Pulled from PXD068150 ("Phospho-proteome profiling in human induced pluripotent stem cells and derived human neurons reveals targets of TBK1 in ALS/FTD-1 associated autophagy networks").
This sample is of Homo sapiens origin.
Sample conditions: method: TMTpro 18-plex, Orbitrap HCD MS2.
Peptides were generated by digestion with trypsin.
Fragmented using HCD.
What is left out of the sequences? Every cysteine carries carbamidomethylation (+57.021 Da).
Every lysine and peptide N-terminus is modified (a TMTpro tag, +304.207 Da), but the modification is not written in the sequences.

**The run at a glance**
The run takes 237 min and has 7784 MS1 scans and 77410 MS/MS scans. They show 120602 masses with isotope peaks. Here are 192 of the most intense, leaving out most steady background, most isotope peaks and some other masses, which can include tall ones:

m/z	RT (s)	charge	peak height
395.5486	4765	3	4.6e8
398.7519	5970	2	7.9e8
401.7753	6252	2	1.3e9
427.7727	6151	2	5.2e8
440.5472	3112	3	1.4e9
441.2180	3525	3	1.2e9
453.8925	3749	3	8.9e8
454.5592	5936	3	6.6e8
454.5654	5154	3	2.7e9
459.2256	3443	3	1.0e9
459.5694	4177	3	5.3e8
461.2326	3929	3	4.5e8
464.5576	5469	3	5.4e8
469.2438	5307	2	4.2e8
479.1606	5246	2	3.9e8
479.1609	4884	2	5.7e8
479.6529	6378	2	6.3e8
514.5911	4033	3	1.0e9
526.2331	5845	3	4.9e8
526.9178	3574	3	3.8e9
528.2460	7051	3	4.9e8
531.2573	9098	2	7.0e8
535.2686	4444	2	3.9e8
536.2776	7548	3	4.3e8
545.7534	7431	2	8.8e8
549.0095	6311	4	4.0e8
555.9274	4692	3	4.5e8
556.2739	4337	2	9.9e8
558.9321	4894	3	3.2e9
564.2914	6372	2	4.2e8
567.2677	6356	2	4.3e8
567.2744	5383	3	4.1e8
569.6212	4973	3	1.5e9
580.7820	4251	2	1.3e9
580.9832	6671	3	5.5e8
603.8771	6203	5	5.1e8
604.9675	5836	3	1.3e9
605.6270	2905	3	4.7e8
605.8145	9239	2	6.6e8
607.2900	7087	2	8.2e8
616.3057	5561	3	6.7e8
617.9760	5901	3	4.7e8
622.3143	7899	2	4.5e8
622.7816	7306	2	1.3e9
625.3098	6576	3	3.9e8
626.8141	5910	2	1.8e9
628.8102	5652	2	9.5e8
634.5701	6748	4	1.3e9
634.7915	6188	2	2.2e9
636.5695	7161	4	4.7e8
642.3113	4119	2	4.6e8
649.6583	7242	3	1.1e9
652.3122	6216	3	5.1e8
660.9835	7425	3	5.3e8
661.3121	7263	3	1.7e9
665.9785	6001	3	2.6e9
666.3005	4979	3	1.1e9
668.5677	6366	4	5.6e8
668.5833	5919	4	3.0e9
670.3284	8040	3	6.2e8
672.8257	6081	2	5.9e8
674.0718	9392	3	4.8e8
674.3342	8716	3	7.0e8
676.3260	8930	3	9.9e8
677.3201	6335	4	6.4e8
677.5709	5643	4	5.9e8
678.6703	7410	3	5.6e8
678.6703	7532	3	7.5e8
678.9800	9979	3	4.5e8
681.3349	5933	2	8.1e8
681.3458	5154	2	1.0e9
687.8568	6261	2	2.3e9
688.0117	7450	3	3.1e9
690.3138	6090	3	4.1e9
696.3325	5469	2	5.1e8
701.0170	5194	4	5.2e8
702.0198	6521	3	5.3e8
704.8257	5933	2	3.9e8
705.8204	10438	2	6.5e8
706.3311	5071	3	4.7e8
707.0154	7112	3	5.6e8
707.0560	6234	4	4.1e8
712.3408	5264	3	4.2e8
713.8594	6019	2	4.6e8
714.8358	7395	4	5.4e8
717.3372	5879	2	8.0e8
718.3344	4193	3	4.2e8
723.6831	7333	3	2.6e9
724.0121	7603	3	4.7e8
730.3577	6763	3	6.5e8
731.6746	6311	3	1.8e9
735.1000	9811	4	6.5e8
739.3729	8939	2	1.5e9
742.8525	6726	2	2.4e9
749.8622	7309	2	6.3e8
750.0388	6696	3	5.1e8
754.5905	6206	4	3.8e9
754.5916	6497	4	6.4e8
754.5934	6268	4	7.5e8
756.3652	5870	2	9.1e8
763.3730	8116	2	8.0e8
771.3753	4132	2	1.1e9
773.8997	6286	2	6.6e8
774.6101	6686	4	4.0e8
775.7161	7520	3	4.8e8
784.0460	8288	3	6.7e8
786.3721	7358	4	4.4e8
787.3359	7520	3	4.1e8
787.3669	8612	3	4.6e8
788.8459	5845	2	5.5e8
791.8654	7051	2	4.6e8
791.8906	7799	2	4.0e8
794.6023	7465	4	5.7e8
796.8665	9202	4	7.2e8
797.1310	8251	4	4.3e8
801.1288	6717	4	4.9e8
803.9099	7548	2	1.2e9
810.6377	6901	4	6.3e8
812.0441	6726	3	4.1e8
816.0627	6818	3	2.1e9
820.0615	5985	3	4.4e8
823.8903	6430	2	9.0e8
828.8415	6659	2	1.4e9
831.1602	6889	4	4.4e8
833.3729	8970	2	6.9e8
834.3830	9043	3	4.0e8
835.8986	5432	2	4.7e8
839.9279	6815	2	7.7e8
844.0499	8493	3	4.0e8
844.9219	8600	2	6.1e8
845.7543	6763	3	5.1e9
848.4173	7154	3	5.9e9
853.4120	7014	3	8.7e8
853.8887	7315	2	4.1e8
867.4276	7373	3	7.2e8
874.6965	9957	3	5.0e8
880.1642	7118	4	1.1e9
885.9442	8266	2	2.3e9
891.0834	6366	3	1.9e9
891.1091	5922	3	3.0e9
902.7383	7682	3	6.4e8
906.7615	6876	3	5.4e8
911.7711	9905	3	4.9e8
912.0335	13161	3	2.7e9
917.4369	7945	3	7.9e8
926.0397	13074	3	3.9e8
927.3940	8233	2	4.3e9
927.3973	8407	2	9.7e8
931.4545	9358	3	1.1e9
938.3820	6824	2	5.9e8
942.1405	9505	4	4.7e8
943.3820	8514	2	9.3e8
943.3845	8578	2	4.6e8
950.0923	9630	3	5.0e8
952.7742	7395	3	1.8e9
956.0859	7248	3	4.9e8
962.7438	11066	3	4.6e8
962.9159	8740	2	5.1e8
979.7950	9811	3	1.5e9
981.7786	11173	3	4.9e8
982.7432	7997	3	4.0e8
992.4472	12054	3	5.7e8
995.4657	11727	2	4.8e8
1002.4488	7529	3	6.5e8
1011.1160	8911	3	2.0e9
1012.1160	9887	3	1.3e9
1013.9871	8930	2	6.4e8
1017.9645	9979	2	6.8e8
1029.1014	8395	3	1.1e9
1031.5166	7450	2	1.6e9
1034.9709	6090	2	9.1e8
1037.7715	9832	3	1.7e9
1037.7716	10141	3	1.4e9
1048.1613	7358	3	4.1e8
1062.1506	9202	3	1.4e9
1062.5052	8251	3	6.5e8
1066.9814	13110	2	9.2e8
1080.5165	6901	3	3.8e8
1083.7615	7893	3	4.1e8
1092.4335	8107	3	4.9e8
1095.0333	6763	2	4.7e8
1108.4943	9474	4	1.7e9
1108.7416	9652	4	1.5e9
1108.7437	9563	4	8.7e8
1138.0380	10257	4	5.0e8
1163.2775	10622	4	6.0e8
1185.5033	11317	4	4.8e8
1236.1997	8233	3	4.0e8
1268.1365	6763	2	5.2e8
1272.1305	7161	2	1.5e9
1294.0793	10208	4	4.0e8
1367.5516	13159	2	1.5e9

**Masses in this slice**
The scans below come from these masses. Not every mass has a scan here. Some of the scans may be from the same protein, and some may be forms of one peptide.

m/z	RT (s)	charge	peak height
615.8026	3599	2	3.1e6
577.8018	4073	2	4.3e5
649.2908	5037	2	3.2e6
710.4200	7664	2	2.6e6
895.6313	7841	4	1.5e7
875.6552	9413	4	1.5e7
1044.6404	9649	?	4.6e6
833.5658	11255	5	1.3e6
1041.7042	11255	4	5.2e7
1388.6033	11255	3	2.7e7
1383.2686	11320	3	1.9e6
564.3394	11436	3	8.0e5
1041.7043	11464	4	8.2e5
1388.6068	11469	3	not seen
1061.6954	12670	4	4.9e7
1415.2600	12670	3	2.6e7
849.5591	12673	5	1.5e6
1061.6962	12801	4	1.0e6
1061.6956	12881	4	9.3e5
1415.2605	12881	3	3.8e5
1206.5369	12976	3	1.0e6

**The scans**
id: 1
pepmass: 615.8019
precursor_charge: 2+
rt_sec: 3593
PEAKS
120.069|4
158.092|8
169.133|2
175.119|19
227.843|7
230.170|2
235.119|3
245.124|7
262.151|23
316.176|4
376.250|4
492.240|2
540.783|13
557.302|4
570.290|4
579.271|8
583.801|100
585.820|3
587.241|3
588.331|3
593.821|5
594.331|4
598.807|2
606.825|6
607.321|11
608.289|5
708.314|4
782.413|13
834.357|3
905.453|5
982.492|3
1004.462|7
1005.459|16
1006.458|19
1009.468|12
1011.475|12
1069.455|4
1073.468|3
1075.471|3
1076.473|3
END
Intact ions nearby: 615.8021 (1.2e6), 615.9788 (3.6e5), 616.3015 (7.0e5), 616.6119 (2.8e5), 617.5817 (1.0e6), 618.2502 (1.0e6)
Annotation:
175.119: y1 +R
262.151: y2 +S
492.240: y4 +TE
579.271: y5 +S
708.314: y6 +E
376.250: b1 +A
158.092: y1-NH3
245.124: y2-NH3
588.331: b3-CH4SO
905.453: b6-CH4SO
583.801: prec-CH4SO++
Interpretation: AM[+15.9949]ESTESR
How sure: 0.99

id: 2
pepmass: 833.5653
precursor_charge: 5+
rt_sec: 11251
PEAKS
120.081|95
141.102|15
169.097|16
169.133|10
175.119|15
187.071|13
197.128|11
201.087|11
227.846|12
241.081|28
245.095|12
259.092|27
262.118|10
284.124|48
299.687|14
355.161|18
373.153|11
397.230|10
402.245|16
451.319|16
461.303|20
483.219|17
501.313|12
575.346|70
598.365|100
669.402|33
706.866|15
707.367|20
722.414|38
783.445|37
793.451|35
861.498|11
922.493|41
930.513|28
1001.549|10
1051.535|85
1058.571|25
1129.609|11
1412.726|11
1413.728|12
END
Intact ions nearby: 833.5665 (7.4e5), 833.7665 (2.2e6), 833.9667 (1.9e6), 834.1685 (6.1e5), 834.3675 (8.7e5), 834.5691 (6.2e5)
Annotation:
175.119: y1 +R
402.245: y3 +IN
501.313: y4 +V
598.365: y5 +P
299.687: y5++
669.402: y6 +A
783.445: y7 +N
930.513: y8 +F
1001.549: y9 +A
1058.571: y10 +G
1129.609: y11 +A
1412.726: y14 +PAD
706.866: y14++
461.303: b2 +GV
575.346: b3 +N
722.414: b4 +F
793.451: b5 +A
922.493: b6 +E
1051.535: b7 +E
141.102: int(AP-CO)
169.097: int(AP)
169.133: int(PV-CO)
187.071: int(GE)
197.128: int(PV)
201.087: int(AE)
241.081: int(EE-H2O)
245.095: int(PM[+15.9949])
259.092: int(EE)
262.118: int(NF)
284.124: int(PAD)
355.161: int(APAD)
373.153: int(PM[+15.9949]Q)
483.219: int(PADAGA)
120.081: immonium F
707.367: y14++ M+1
1413.728: y14 M+1
Interpretation: GVNFAEEPM[+15.9949]QSDS[+79.9663]EDGEEEEAAPADAGAFNAPVINR
How sure: 0.45
Next best: GVNFAEEPM[+15.9949]QS[+79.9663]DSEDGEEEEAAPADAGAFNAPVINR, probability 0.45

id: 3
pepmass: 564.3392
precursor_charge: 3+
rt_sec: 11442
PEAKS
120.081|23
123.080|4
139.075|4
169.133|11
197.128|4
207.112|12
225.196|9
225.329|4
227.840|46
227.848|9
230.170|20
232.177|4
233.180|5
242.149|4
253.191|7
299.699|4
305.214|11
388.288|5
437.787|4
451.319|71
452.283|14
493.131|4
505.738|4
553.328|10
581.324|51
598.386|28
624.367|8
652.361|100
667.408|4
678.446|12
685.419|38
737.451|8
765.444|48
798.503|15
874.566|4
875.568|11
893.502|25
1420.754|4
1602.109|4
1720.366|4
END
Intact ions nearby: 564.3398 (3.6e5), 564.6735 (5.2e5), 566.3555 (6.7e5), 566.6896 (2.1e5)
Annotation:
451.319: y1 +K
598.386: y2 +F
299.699: y2++
685.419: y3 +S
798.503: y4 +L
452.283: b1 +F
581.324: b2 +E
652.361: b3 +A
765.444: b4 +L
893.502: b5 +Q
667.408: y3-H2O
553.328: a2
624.367: a3
737.451: a4
242.149: int(LQ)
120.081: immonium F
305.214: whole tag
Interpretation: FEALQLSFK
How sure: 0.99

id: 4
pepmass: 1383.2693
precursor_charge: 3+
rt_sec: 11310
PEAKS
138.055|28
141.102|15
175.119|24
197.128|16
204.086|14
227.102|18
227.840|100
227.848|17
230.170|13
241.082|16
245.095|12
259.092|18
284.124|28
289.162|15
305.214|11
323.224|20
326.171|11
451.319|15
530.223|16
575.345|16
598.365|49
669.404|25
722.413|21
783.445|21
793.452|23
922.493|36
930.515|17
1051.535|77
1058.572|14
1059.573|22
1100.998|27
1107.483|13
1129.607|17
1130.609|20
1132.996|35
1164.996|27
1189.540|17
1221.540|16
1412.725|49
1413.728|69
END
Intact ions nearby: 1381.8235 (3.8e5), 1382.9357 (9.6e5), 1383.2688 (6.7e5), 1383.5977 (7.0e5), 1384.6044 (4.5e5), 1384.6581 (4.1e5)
Annotation:
175.119: y1 +R
289.162: y2 +N
598.365: y5 +PVI
669.404: y6 +A
783.445: y7 +N
930.515: y8 +F
1058.572: y10 +GA
1129.607: y11 +A
1412.725: y14 +PAD
575.345: b3 +GVN
722.413: b4 +F
793.452: b5 +A
922.493: b6 +E
1051.535: b7 +E
1221.540: y24-NH3++
197.128: int(PV)
227.102: int(EP)
241.082: int(EE-H2O)
259.092: int(EE)
284.124: int(PAD)
305.214: whole tag
1130.609: y11 M+1
1413.728: y14 M+1
Interpretation: GVNFAEEPMQS[+79.9663]DSEDGEEEEAAPADAGAFNAPVINR
How sure: 0.45
Next best: GVNFAEEPMQSDS[+79.9663]EDGEEEEAAPADAGAFNAPVINR, probability 0.45

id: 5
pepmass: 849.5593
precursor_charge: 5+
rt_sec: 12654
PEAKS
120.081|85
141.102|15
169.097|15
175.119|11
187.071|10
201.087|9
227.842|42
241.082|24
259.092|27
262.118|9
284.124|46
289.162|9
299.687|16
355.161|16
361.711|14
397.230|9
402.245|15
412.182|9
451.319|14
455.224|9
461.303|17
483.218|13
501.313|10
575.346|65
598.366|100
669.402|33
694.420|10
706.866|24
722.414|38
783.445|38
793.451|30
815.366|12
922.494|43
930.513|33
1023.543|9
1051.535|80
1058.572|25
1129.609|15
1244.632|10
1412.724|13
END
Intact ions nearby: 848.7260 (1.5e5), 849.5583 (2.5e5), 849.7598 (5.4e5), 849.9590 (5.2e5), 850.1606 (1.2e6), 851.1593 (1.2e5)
Annotation:
175.119: y1 +R
289.162: y2 +N
402.245: y3 +I
501.313: y4 +V
598.366: y5 +P
299.687: y5++
669.402: y6 +A
783.445: y7 +N
930.513: y8 +F
1058.572: y10 +GA
1129.609: y11 +A
1244.632: y12 +D
1412.724: y14 +PA
706.866: y14++
461.303: b2 +GV
575.346: b3 +N
722.414: b4 +F
793.451: b5 +A
922.494: b6 +E
1051.535: b7 +E
694.420: a4
1023.543: a7
141.102: int(AP-CO)
169.097: int(AP)
187.071: int(GE)
201.087: int(AE)
241.082: int(EE-H2O)
259.092: int(EE)
262.118: int(NF)
284.124: int(PAD)
355.161: int(APAD)
412.182: int(PADAG)
483.218: int(PADAGA)
120.081: immonium F
Interpretation: GVNFAEEPM[+15.9949]QS[+79.9663]DS[+79.9663]EDGEEEEAAPADAGAFNAPVINR
How sure: 0.99

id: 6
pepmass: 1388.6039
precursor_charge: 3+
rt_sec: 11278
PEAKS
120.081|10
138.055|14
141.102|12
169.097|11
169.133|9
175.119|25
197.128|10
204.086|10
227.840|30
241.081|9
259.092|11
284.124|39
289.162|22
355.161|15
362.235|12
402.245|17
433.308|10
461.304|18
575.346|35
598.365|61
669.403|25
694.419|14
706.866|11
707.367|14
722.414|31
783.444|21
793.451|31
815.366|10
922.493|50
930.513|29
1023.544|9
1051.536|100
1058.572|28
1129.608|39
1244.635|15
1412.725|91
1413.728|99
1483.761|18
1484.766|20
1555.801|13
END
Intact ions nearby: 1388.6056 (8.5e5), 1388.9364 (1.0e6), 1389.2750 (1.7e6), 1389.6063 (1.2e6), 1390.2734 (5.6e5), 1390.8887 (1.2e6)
Against scan 5, this peptide measures about 79.97 Da lighter. Shared peaks include that scan's y6, y7, y8, y10, y11, y12, y14 and y14++.
Annotation:
175.119: y1 +R
289.162: y2 +N
402.245: y3 +I
598.365: y5 +PV
669.403: y6 +A
783.444: y7 +N
930.513: y8 +F
1058.572: y10 +GA
1129.608: y11 +A
1244.635: y12 +D
1412.725: y14 +PA
706.866: y14++
1483.761: y15 +A
362.235: b1 +G
461.304: b2 +V
575.346: b3 +N
722.414: b4 +F
793.451: b5 +A
922.493: b6 +E
1051.536: b7 +E
433.308: a2
694.419: a4
1023.544: a7
141.102: int(AP-CO)
169.097: int(AP)
169.133: int(PV-CO)
197.128: int(PV)
241.081: int(EE-H2O)
259.092: int(EE)
284.124: int(PAD)
355.161: int(APAD)
120.081: immonium F
707.367: y14++ M+1
1413.728: y14 M+1
1484.766: y15 M+1
Interpretation: GVNFAEEPM[+15.9949]QSDS[+79.9663]EDGEEEEAAPADAGAFNAPVINR
How sure: 0.50
Next best: GVNFAEEPM[+15.9949]QS[+79.9663]DSEDGEEEEAAPADAGAFNAPVINR, probability 0.50

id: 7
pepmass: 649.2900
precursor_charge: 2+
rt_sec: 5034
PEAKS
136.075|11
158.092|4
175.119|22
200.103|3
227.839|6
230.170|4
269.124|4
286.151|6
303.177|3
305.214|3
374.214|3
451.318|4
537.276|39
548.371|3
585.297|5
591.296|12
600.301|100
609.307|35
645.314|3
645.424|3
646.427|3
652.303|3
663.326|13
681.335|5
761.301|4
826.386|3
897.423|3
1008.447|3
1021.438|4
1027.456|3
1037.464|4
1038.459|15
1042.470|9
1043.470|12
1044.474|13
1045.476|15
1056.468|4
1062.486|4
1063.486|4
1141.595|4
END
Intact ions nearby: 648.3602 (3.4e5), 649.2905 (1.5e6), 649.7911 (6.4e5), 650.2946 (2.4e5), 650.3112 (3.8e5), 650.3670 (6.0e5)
Annotation:
175.119: y1 +R
303.177: y2 +Q
374.214: y3 +A
537.276: y4 +Y
652.303: y5 +D
761.301: b4
158.092: y1-NH3
286.151: y2-NH3
663.326: b4-H3PO4
826.386: b5-H3PO4
897.423: b6-H3PO4
600.301: prec-H3PO4++
200.103: int(AQ)
136.075: immonium Y
305.214: whole tag
Interpretation: S[+79.9663]SSDYAQR
How sure: 0.45
Next best: SS[+79.9663]SDYAQR, probability 0.30; SSS[+79.9663]DYAQR, probability 0.20

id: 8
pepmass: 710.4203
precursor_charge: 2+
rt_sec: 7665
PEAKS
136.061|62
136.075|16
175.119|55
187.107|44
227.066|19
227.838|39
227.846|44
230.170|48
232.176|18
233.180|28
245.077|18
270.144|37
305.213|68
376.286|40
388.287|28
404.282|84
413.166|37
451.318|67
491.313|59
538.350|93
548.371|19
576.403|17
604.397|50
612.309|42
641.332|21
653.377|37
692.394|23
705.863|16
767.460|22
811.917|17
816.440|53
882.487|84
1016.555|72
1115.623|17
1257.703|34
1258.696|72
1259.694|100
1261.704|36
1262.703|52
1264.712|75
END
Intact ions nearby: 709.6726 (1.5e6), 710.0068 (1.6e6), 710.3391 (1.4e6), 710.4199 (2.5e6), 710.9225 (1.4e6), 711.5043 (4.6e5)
Annotation:
451.318: y1 +K
538.350: y2 +S
653.377: y3 +D
816.440: y4 +Y
1016.555: y6 +SI
404.282: b1 +V
491.313: b2 +S
604.397: b3 +I
767.460: b4 +Y
882.487: b5 +D
376.286: a1
576.403: a3
136.075: immonium Y
305.213: whole tag
Interpretation: VSIYDSK
How sure: 0.99

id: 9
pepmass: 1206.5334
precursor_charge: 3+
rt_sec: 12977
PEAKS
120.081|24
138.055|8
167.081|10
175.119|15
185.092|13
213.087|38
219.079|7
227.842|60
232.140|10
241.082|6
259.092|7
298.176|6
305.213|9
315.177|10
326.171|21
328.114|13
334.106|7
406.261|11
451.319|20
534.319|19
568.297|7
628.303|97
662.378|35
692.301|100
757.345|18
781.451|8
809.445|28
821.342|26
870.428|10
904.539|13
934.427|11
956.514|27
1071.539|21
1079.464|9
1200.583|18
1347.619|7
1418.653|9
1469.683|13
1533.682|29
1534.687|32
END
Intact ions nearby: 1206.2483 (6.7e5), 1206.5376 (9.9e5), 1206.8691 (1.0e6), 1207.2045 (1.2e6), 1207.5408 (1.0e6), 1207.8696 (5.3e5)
Annotation:
175.119: y1 +R
232.140: y2 +G
692.301: y6
821.342: y7 +E
934.427: y8 +L
406.261: b1 +T
534.319: b2 +Q
662.378: b3 +Q
809.445: b4 +F
956.514: b5 +F
1071.539: b6 +D
1200.583: b7 +E
1347.619: b8 +M[+15.9949]
1418.653: b9 +A
1533.682: b10 +D
315.177: y3-CH4SO
628.303: y6-CH4SO
757.345: y7-CH4SO
870.428: y8-CH4SO
1469.683: b10-CH4SO
781.451: a4
167.081: int(PS-H2O)
185.092: int(PS)
213.087: int(DP)
219.079: int(M[+15.9949]A)
241.082: int(EE-H2O)
259.092: int(EE)
326.171: int(PDL)
328.114: int(DPD)
334.106: int(M[+15.9949]AD)
568.297: int(PDLLE)
120.081: immonium F
305.213: whole tag
1534.687: b10 M+1
Interpretation: TQQFFDEM[+15.9949]ADPDLLEES[+79.9663]SSLLEPSEM[+15.9949]GR
How sure: 0.40
Next best: TQQFFDEM[+15.9949]ADPDLLEESS[+79.9663]SLLEPSEM[+15.9949]GR, probability 0.30; TQQFFDEM[+15.9949]ADPDLLEESSS[+79.9663]LLEPSEM[+15.9949]GR, probability 0.25

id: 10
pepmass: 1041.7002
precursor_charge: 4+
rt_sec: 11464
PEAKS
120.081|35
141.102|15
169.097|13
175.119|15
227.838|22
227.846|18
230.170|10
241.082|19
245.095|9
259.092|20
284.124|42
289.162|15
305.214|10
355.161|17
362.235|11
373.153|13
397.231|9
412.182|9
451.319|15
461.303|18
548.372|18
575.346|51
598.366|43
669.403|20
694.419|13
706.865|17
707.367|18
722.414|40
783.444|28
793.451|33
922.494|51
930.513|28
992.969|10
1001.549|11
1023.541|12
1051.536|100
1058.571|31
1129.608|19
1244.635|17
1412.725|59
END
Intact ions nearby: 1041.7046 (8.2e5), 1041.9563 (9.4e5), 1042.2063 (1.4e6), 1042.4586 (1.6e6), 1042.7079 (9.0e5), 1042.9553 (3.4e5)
Annotation:
175.119: y1 +R
289.162: y2 +N
598.366: y5 +PVI
669.403: y6 +A
783.444: y7 +N
930.513: y8 +F
1001.549: y9 +A
1058.571: y10 +G
1129.608: y11 +A
1244.635: y12 +D
1412.725: y14 +PA
706.865: y14++
362.235: b1 +G
461.303: b2 +V
575.346: b3 +N
722.414: b4 +F
793.451: b5 +A
922.494: b6 +E
1051.536: b7 +E
694.419: a4
1023.541: a7
141.102: int(AP-CO)
169.097: int(AP)
241.082: int(EE-H2O)
245.095: int(PM[+15.9949])
259.092: int(EE)
284.124: int(PAD)
355.161: int(APAD)
373.153: int(PM[+15.9949]Q)
412.182: int(PADAG)
120.081: immonium F
305.214: whole tag
707.367: y14++ M+1
Interpretation: GVNFAEEPM[+15.9949]QSDS[+79.9663]EDGEEEEAAPADAGAFNAPVINR
How sure: 0.50
Next best: GVNFAEEPM[+15.9949]QS[+79.9663]DSEDGEEEEAAPADAGAFNAPVINR, probability 0.50

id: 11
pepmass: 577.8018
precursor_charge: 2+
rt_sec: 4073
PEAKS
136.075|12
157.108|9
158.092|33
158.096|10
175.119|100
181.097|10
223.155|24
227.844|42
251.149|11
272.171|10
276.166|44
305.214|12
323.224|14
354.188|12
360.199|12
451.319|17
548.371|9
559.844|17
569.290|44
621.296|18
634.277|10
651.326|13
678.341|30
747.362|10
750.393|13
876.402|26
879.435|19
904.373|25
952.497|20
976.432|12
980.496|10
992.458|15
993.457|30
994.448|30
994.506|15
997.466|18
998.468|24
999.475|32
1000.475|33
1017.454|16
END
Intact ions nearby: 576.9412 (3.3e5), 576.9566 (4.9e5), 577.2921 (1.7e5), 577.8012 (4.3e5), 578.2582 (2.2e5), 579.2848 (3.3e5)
Annotation:
175.119: y1 +R
276.166: y2 +T
678.341: y6
651.326: b4
750.393: b5 +V
879.435: b6 +E
157.108: y1-H2O
158.092: y1-NH3
569.290: prec-NH3++
305.214: whole tag
Interpretation: GDSSVETR
How sure: 0.85

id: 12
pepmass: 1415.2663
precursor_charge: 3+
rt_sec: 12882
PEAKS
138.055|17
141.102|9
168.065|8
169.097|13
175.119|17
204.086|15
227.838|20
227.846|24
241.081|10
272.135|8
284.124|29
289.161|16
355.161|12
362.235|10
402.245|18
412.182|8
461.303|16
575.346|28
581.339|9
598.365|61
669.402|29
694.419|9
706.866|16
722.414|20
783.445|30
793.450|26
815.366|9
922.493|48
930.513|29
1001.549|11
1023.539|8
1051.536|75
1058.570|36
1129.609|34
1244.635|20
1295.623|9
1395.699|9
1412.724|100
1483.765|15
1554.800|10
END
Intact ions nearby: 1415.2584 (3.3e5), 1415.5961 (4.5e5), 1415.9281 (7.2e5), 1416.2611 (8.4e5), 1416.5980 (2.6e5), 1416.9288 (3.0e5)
The same neutral mass as scan 5, at another charge, but 4 min later. Recurring here: that scan's y6, y7, y8, y10, y11, y12, y14 and y14++.
Annotation:
175.119: y1 +R
289.161: y2 +N
402.245: y3 +I
598.365: y5 +PV
669.402: y6 +A
783.445: y7 +N
930.513: y8 +F
1001.549: y9 +A
1058.570: y10 +G
1129.609: y11 +A
1244.635: y12 +D
1412.724: y14 +PA
706.866: y14++
1483.765: y15 +A
1554.800: y16 +A
362.235: b1 +G
461.303: b2 +V
575.346: b3 +N
722.414: b4 +F
793.450: b5 +A
922.493: b6 +E
1051.536: b7 +E
1295.623: b9 +PM[+15.9949]
272.135: y2-NH3
581.339: y5-NH3
1395.699: y14-NH3
694.419: a4
1023.539: a7
141.102: int(AP-CO)
169.097: int(AP)
284.124: int(PAD)
355.161: int(APAD)
412.182: int(PADAG)
Interpretation: GVNFAEEPM[+15.9949]QS[+79.9663]DS[+79.9663]EDGEEEEAAPADAGAFNAPVINR
How sure: 0.99

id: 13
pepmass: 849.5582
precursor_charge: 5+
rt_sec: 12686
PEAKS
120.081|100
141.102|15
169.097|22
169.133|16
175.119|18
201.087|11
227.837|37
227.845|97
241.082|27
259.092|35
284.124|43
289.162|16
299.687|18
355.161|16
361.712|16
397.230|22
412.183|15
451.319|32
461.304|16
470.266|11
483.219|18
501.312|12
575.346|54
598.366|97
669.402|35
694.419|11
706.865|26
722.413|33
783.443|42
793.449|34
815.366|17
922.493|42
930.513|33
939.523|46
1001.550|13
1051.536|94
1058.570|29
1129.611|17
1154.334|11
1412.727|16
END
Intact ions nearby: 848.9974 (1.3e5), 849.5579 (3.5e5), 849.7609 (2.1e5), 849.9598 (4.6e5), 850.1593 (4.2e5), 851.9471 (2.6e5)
The same precursor as scan 5. Recurring here: that scan's y5++, y6, y7, y8, y10, y11, y14 and y14++.
Annotation:
175.119: y1 +R
289.162: y2 +N
501.312: y4 +VI
598.366: y5 +P
299.687: y5++
669.402: y6 +A
783.443: y7 +N
930.513: y8 +F
1001.550: y9 +A
1058.570: y10 +G
1129.611: y11 +A
1412.727: y14 +PAD
706.865: y14++
461.304: b2 +GV
575.346: b3 +N
722.413: b4 +F
793.449: b5 +A
922.493: b6 +E
1051.536: b7 +E
694.419: a4
141.102: int(AP-CO)
169.097: int(AP)
201.087: int(AE)
241.082: int(EE-H2O)
259.092: int(EE)
284.124: int(PAD)
355.161: int(APAD)
412.183: int(PADAG)
483.219: int(PADAGA)
120.081: immonium F
Interpretation: GVNFAEEPM[+15.9949]QS[+79.9663]DS[+79.9663]EDGEEEEAAPADAGAFNAPVINR
How sure: 0.90

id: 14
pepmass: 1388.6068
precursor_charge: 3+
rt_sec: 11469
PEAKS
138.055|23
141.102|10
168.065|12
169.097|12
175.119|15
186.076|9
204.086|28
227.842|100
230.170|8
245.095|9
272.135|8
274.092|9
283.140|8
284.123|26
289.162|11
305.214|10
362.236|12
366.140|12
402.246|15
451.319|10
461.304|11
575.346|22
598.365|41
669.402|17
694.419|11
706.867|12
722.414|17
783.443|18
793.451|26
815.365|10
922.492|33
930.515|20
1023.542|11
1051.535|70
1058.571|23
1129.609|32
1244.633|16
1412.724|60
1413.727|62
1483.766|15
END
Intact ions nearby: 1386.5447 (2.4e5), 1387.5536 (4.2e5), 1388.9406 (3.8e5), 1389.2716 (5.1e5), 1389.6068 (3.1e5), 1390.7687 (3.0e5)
Relative to scan 13, this peptide measures about 79.96 Da lighter. Recurring here: that scan's y5, y6, y7, y8, y10, y11, y14 and y14++.
Annotation:
175.119: y1 +R
289.162: y2 +N
402.246: y3 +I
598.365: y5 +PV
669.402: y6 +A
783.443: y7 +N
930.515: y8 +F
1058.571: y10 +GA
1129.609: y11 +A
1244.633: y12 +D
1412.724: y14 +PA
706.867: y14++
1483.766: y15 +A
362.236: b1 +G
461.304: b2 +V
575.346: b3 +N
722.414: b4 +F
793.451: b5 +A
922.492: b6 +E
1051.535: b7 +E
272.135: y2-NH3
694.419: a4
1023.542: a7
141.102: int(AP-CO)
169.097: int(AP)
245.095: int(PM[+15.9949])
283.140: int(NAP)
284.123: int(PAD)
305.214: whole tag
1413.727: y14 M+1
Interpretation: GVNFAEEPM[+15.9949]QSDS[+79.9663]EDGEEEEAAPADAGAFNAPVINR
How sure: 0.50
Next best: GVNFAEEPM[+15.9949]QS[+79.9663]DSEDGEEEEAAPADAGAFNAPVINR, probability 0.50

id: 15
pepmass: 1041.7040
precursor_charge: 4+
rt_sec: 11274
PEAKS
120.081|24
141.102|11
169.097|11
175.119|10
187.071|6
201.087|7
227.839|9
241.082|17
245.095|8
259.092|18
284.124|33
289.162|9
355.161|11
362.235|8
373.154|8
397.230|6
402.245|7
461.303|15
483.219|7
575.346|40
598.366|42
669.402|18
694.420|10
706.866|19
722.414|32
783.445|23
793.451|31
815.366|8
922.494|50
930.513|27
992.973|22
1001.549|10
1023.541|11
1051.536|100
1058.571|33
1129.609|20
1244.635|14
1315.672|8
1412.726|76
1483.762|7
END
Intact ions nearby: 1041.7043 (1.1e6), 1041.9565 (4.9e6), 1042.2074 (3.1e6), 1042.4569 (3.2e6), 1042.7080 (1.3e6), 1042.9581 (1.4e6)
Relative to scan 13, the neutral mass is about 79.97 Da lighter. Shared peaks include that scan's y6, y7, y8, y9, y10, y11, y14 and y14++.
Annotation:
175.119: y1 +R
289.162: y2 +N
402.245: y3 +I
598.366: y5 +PV
669.402: y6 +A
783.445: y7 +N
930.513: y8 +F
1001.549: y9 +A
1058.571: y10 +G
1129.609: y11 +A
1244.635: y12 +D
1315.672: y13 +A
1412.726: y14 +P
706.866: y14++
1483.762: y15 +A
362.235: b1 +G
461.303: b2 +V
575.346: b3 +N
722.414: b4 +F
793.451: b5 +A
922.494: b6 +E
1051.536: b7 +E
694.420: a4
1023.541: a7
141.102: int(AP-CO)
169.097: int(AP)
187.071: int(GE)
201.087: int(AE)
241.082: int(EE-H2O)
245.095: int(PM[+15.9949])
259.092: int(EE)
284.124: int(PAD)
355.161: int(APAD)
373.154: int(PM[+15.9949]Q)
483.219: int(PADAGA)
120.081: immonium F
Interpretation: GVNFAEEPM[+15.9949]QSDS[+79.9663]EDGEEEEAAPADAGAFNAPVINR
How sure: 0.50
Next best: GVNFAEEPM[+15.9949]QS[+79.9663]DSEDGEEEEAAPADAGAFNAPVINR, probability 0.50

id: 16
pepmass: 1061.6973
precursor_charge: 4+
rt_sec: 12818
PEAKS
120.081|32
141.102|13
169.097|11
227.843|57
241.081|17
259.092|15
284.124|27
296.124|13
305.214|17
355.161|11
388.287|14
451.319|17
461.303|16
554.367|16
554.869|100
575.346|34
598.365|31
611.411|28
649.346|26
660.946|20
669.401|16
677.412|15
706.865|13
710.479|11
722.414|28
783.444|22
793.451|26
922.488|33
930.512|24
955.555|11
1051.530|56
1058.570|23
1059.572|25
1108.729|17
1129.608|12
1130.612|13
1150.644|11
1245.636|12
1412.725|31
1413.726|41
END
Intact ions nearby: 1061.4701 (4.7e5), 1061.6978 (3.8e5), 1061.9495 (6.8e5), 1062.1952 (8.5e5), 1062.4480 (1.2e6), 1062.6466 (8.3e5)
Same neutral mass as scan 5, at another charge, but 3 min later. Recurring here: that scan's y5, y6, y7, y8, y10, y11, y14 and y14++.
Annotation:
598.365: y5
669.401: y6 +A
783.444: y7 +N
930.512: y8 +F
1058.570: y10 +GA
1129.608: y11 +A
1412.725: y14 +PAD
706.865: y14++
461.303: b2 +GV
575.346: b3 +N
722.414: b4 +F
793.451: b5 +A
922.488: b6 +E
1051.530: b7 +E
141.102: int(AP-CO)
169.097: int(AP)
241.081: int(EE-H2O)
259.092: int(EE)
284.124: int(PAD)
355.161: int(APAD)
120.081: immonium F
305.214: whole tag
1059.572: y10 M+1
1130.612: y11 M+1
1413.726: y14 M+1
Interpretation: GVNFAEEPM[+15.9949]QS[+79.9663]DS[+79.9663]EDGEEEEAAPADAGAFNAPVINR
How sure: 0.90

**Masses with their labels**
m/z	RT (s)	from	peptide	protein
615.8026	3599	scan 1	AM[+15.9949]ESTESR	ADAR
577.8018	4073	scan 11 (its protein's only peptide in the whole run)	GDSSVETR	DNAAF2 (rests on one peptide)
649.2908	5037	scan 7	S[+79.9663]SSDYAQR (site uncertain)	POU5F1 (or a close relative)
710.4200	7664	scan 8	VSIYDSK	ADAR
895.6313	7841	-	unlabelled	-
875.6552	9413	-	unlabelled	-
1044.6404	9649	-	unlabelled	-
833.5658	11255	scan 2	GVNFAEEPM[+15.9949]QSDS[+79.9663]EDGEEEEAAPADAGAFNAPVINR (site uncertain)	PRKAR2B
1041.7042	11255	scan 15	GVNFAEEPM[+15.9949]QSDS[+79.9663]EDGEEEEAAPADAGAFNAPVINR (site uncertain)	PRKAR2B
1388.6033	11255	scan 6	GVNFAEEPM[+15.9949]QSDS[+79.9663]EDGEEEEAAPADAGAFNAPVINR (site uncertain)	PRKAR2B
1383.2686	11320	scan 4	GVNFAEEPMQS[+79.9663]DSEDGEEEEAAPADAGAFNAPVINR (site uncertain)	PRKAR2B
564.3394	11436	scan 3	FEALQLSFK	POU5F1 (or a close relative)
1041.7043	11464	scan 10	GVNFAEEPM[+15.9949]QSDS[+79.9663]EDGEEEEAAPADAGAFNAPVINR (site uncertain)	PRKAR2B
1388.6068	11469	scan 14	GVNFAEEPM[+15.9949]QSDS[+79.9663]EDGEEEEAAPADAGAFNAPVINR (site uncertain)	PRKAR2B
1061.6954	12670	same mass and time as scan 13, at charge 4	GVNFAEEPM[+15.9949]QS[+79.9663]DS[+79.9663]EDGEEEEAAPADAGAFNAPVINR	PRKAR2B
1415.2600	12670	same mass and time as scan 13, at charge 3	GVNFAEEPM[+15.9949]QS[+79.9663]DS[+79.9663]EDGEEEEAAPADAGAFNAPVINR	PRKAR2B
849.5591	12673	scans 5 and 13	GVNFAEEPM[+15.9949]QS[+79.9663]DS[+79.9663]EDGEEEEAAPADAGAFNAPVINR	PRKAR2B
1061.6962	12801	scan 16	GVNFAEEPM[+15.9949]QS[+79.9663]DS[+79.9663]EDGEEEEAAPADAGAFNAPVINR	PRKAR2B
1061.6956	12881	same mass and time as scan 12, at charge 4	GVNFAEEPM[+15.9949]QS[+79.9663]DS[+79.9663]EDGEEEEAAPADAGAFNAPVINR	PRKAR2B
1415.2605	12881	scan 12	GVNFAEEPM[+15.9949]QS[+79.9663]DS[+79.9663]EDGEEEEAAPADAGAFNAPVINR	PRKAR2B
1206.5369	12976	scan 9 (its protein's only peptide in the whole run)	TQQFFDEM[+15.9949]ADPDLLEES[+79.9663]SSLLEPSEM[+15.9949]GR (site uncertain)	ATP6V0A1 (rests on one peptide)

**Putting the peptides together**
- Scans 1 and 8: 2 peptides of Double-stranded RNA-specific adenosine deaminase (ADAR, P55265). These scans cover residues 980-987 and 1109-1115 of its 1226 residues.
- Scans 3 and 7: 2 peptides of POU domain, class 5, transcription factor 1 (POU5F1, Q01860). These scans cover residues 187-195 and 288-295 of its 360 residues. Each could also come from a close relative.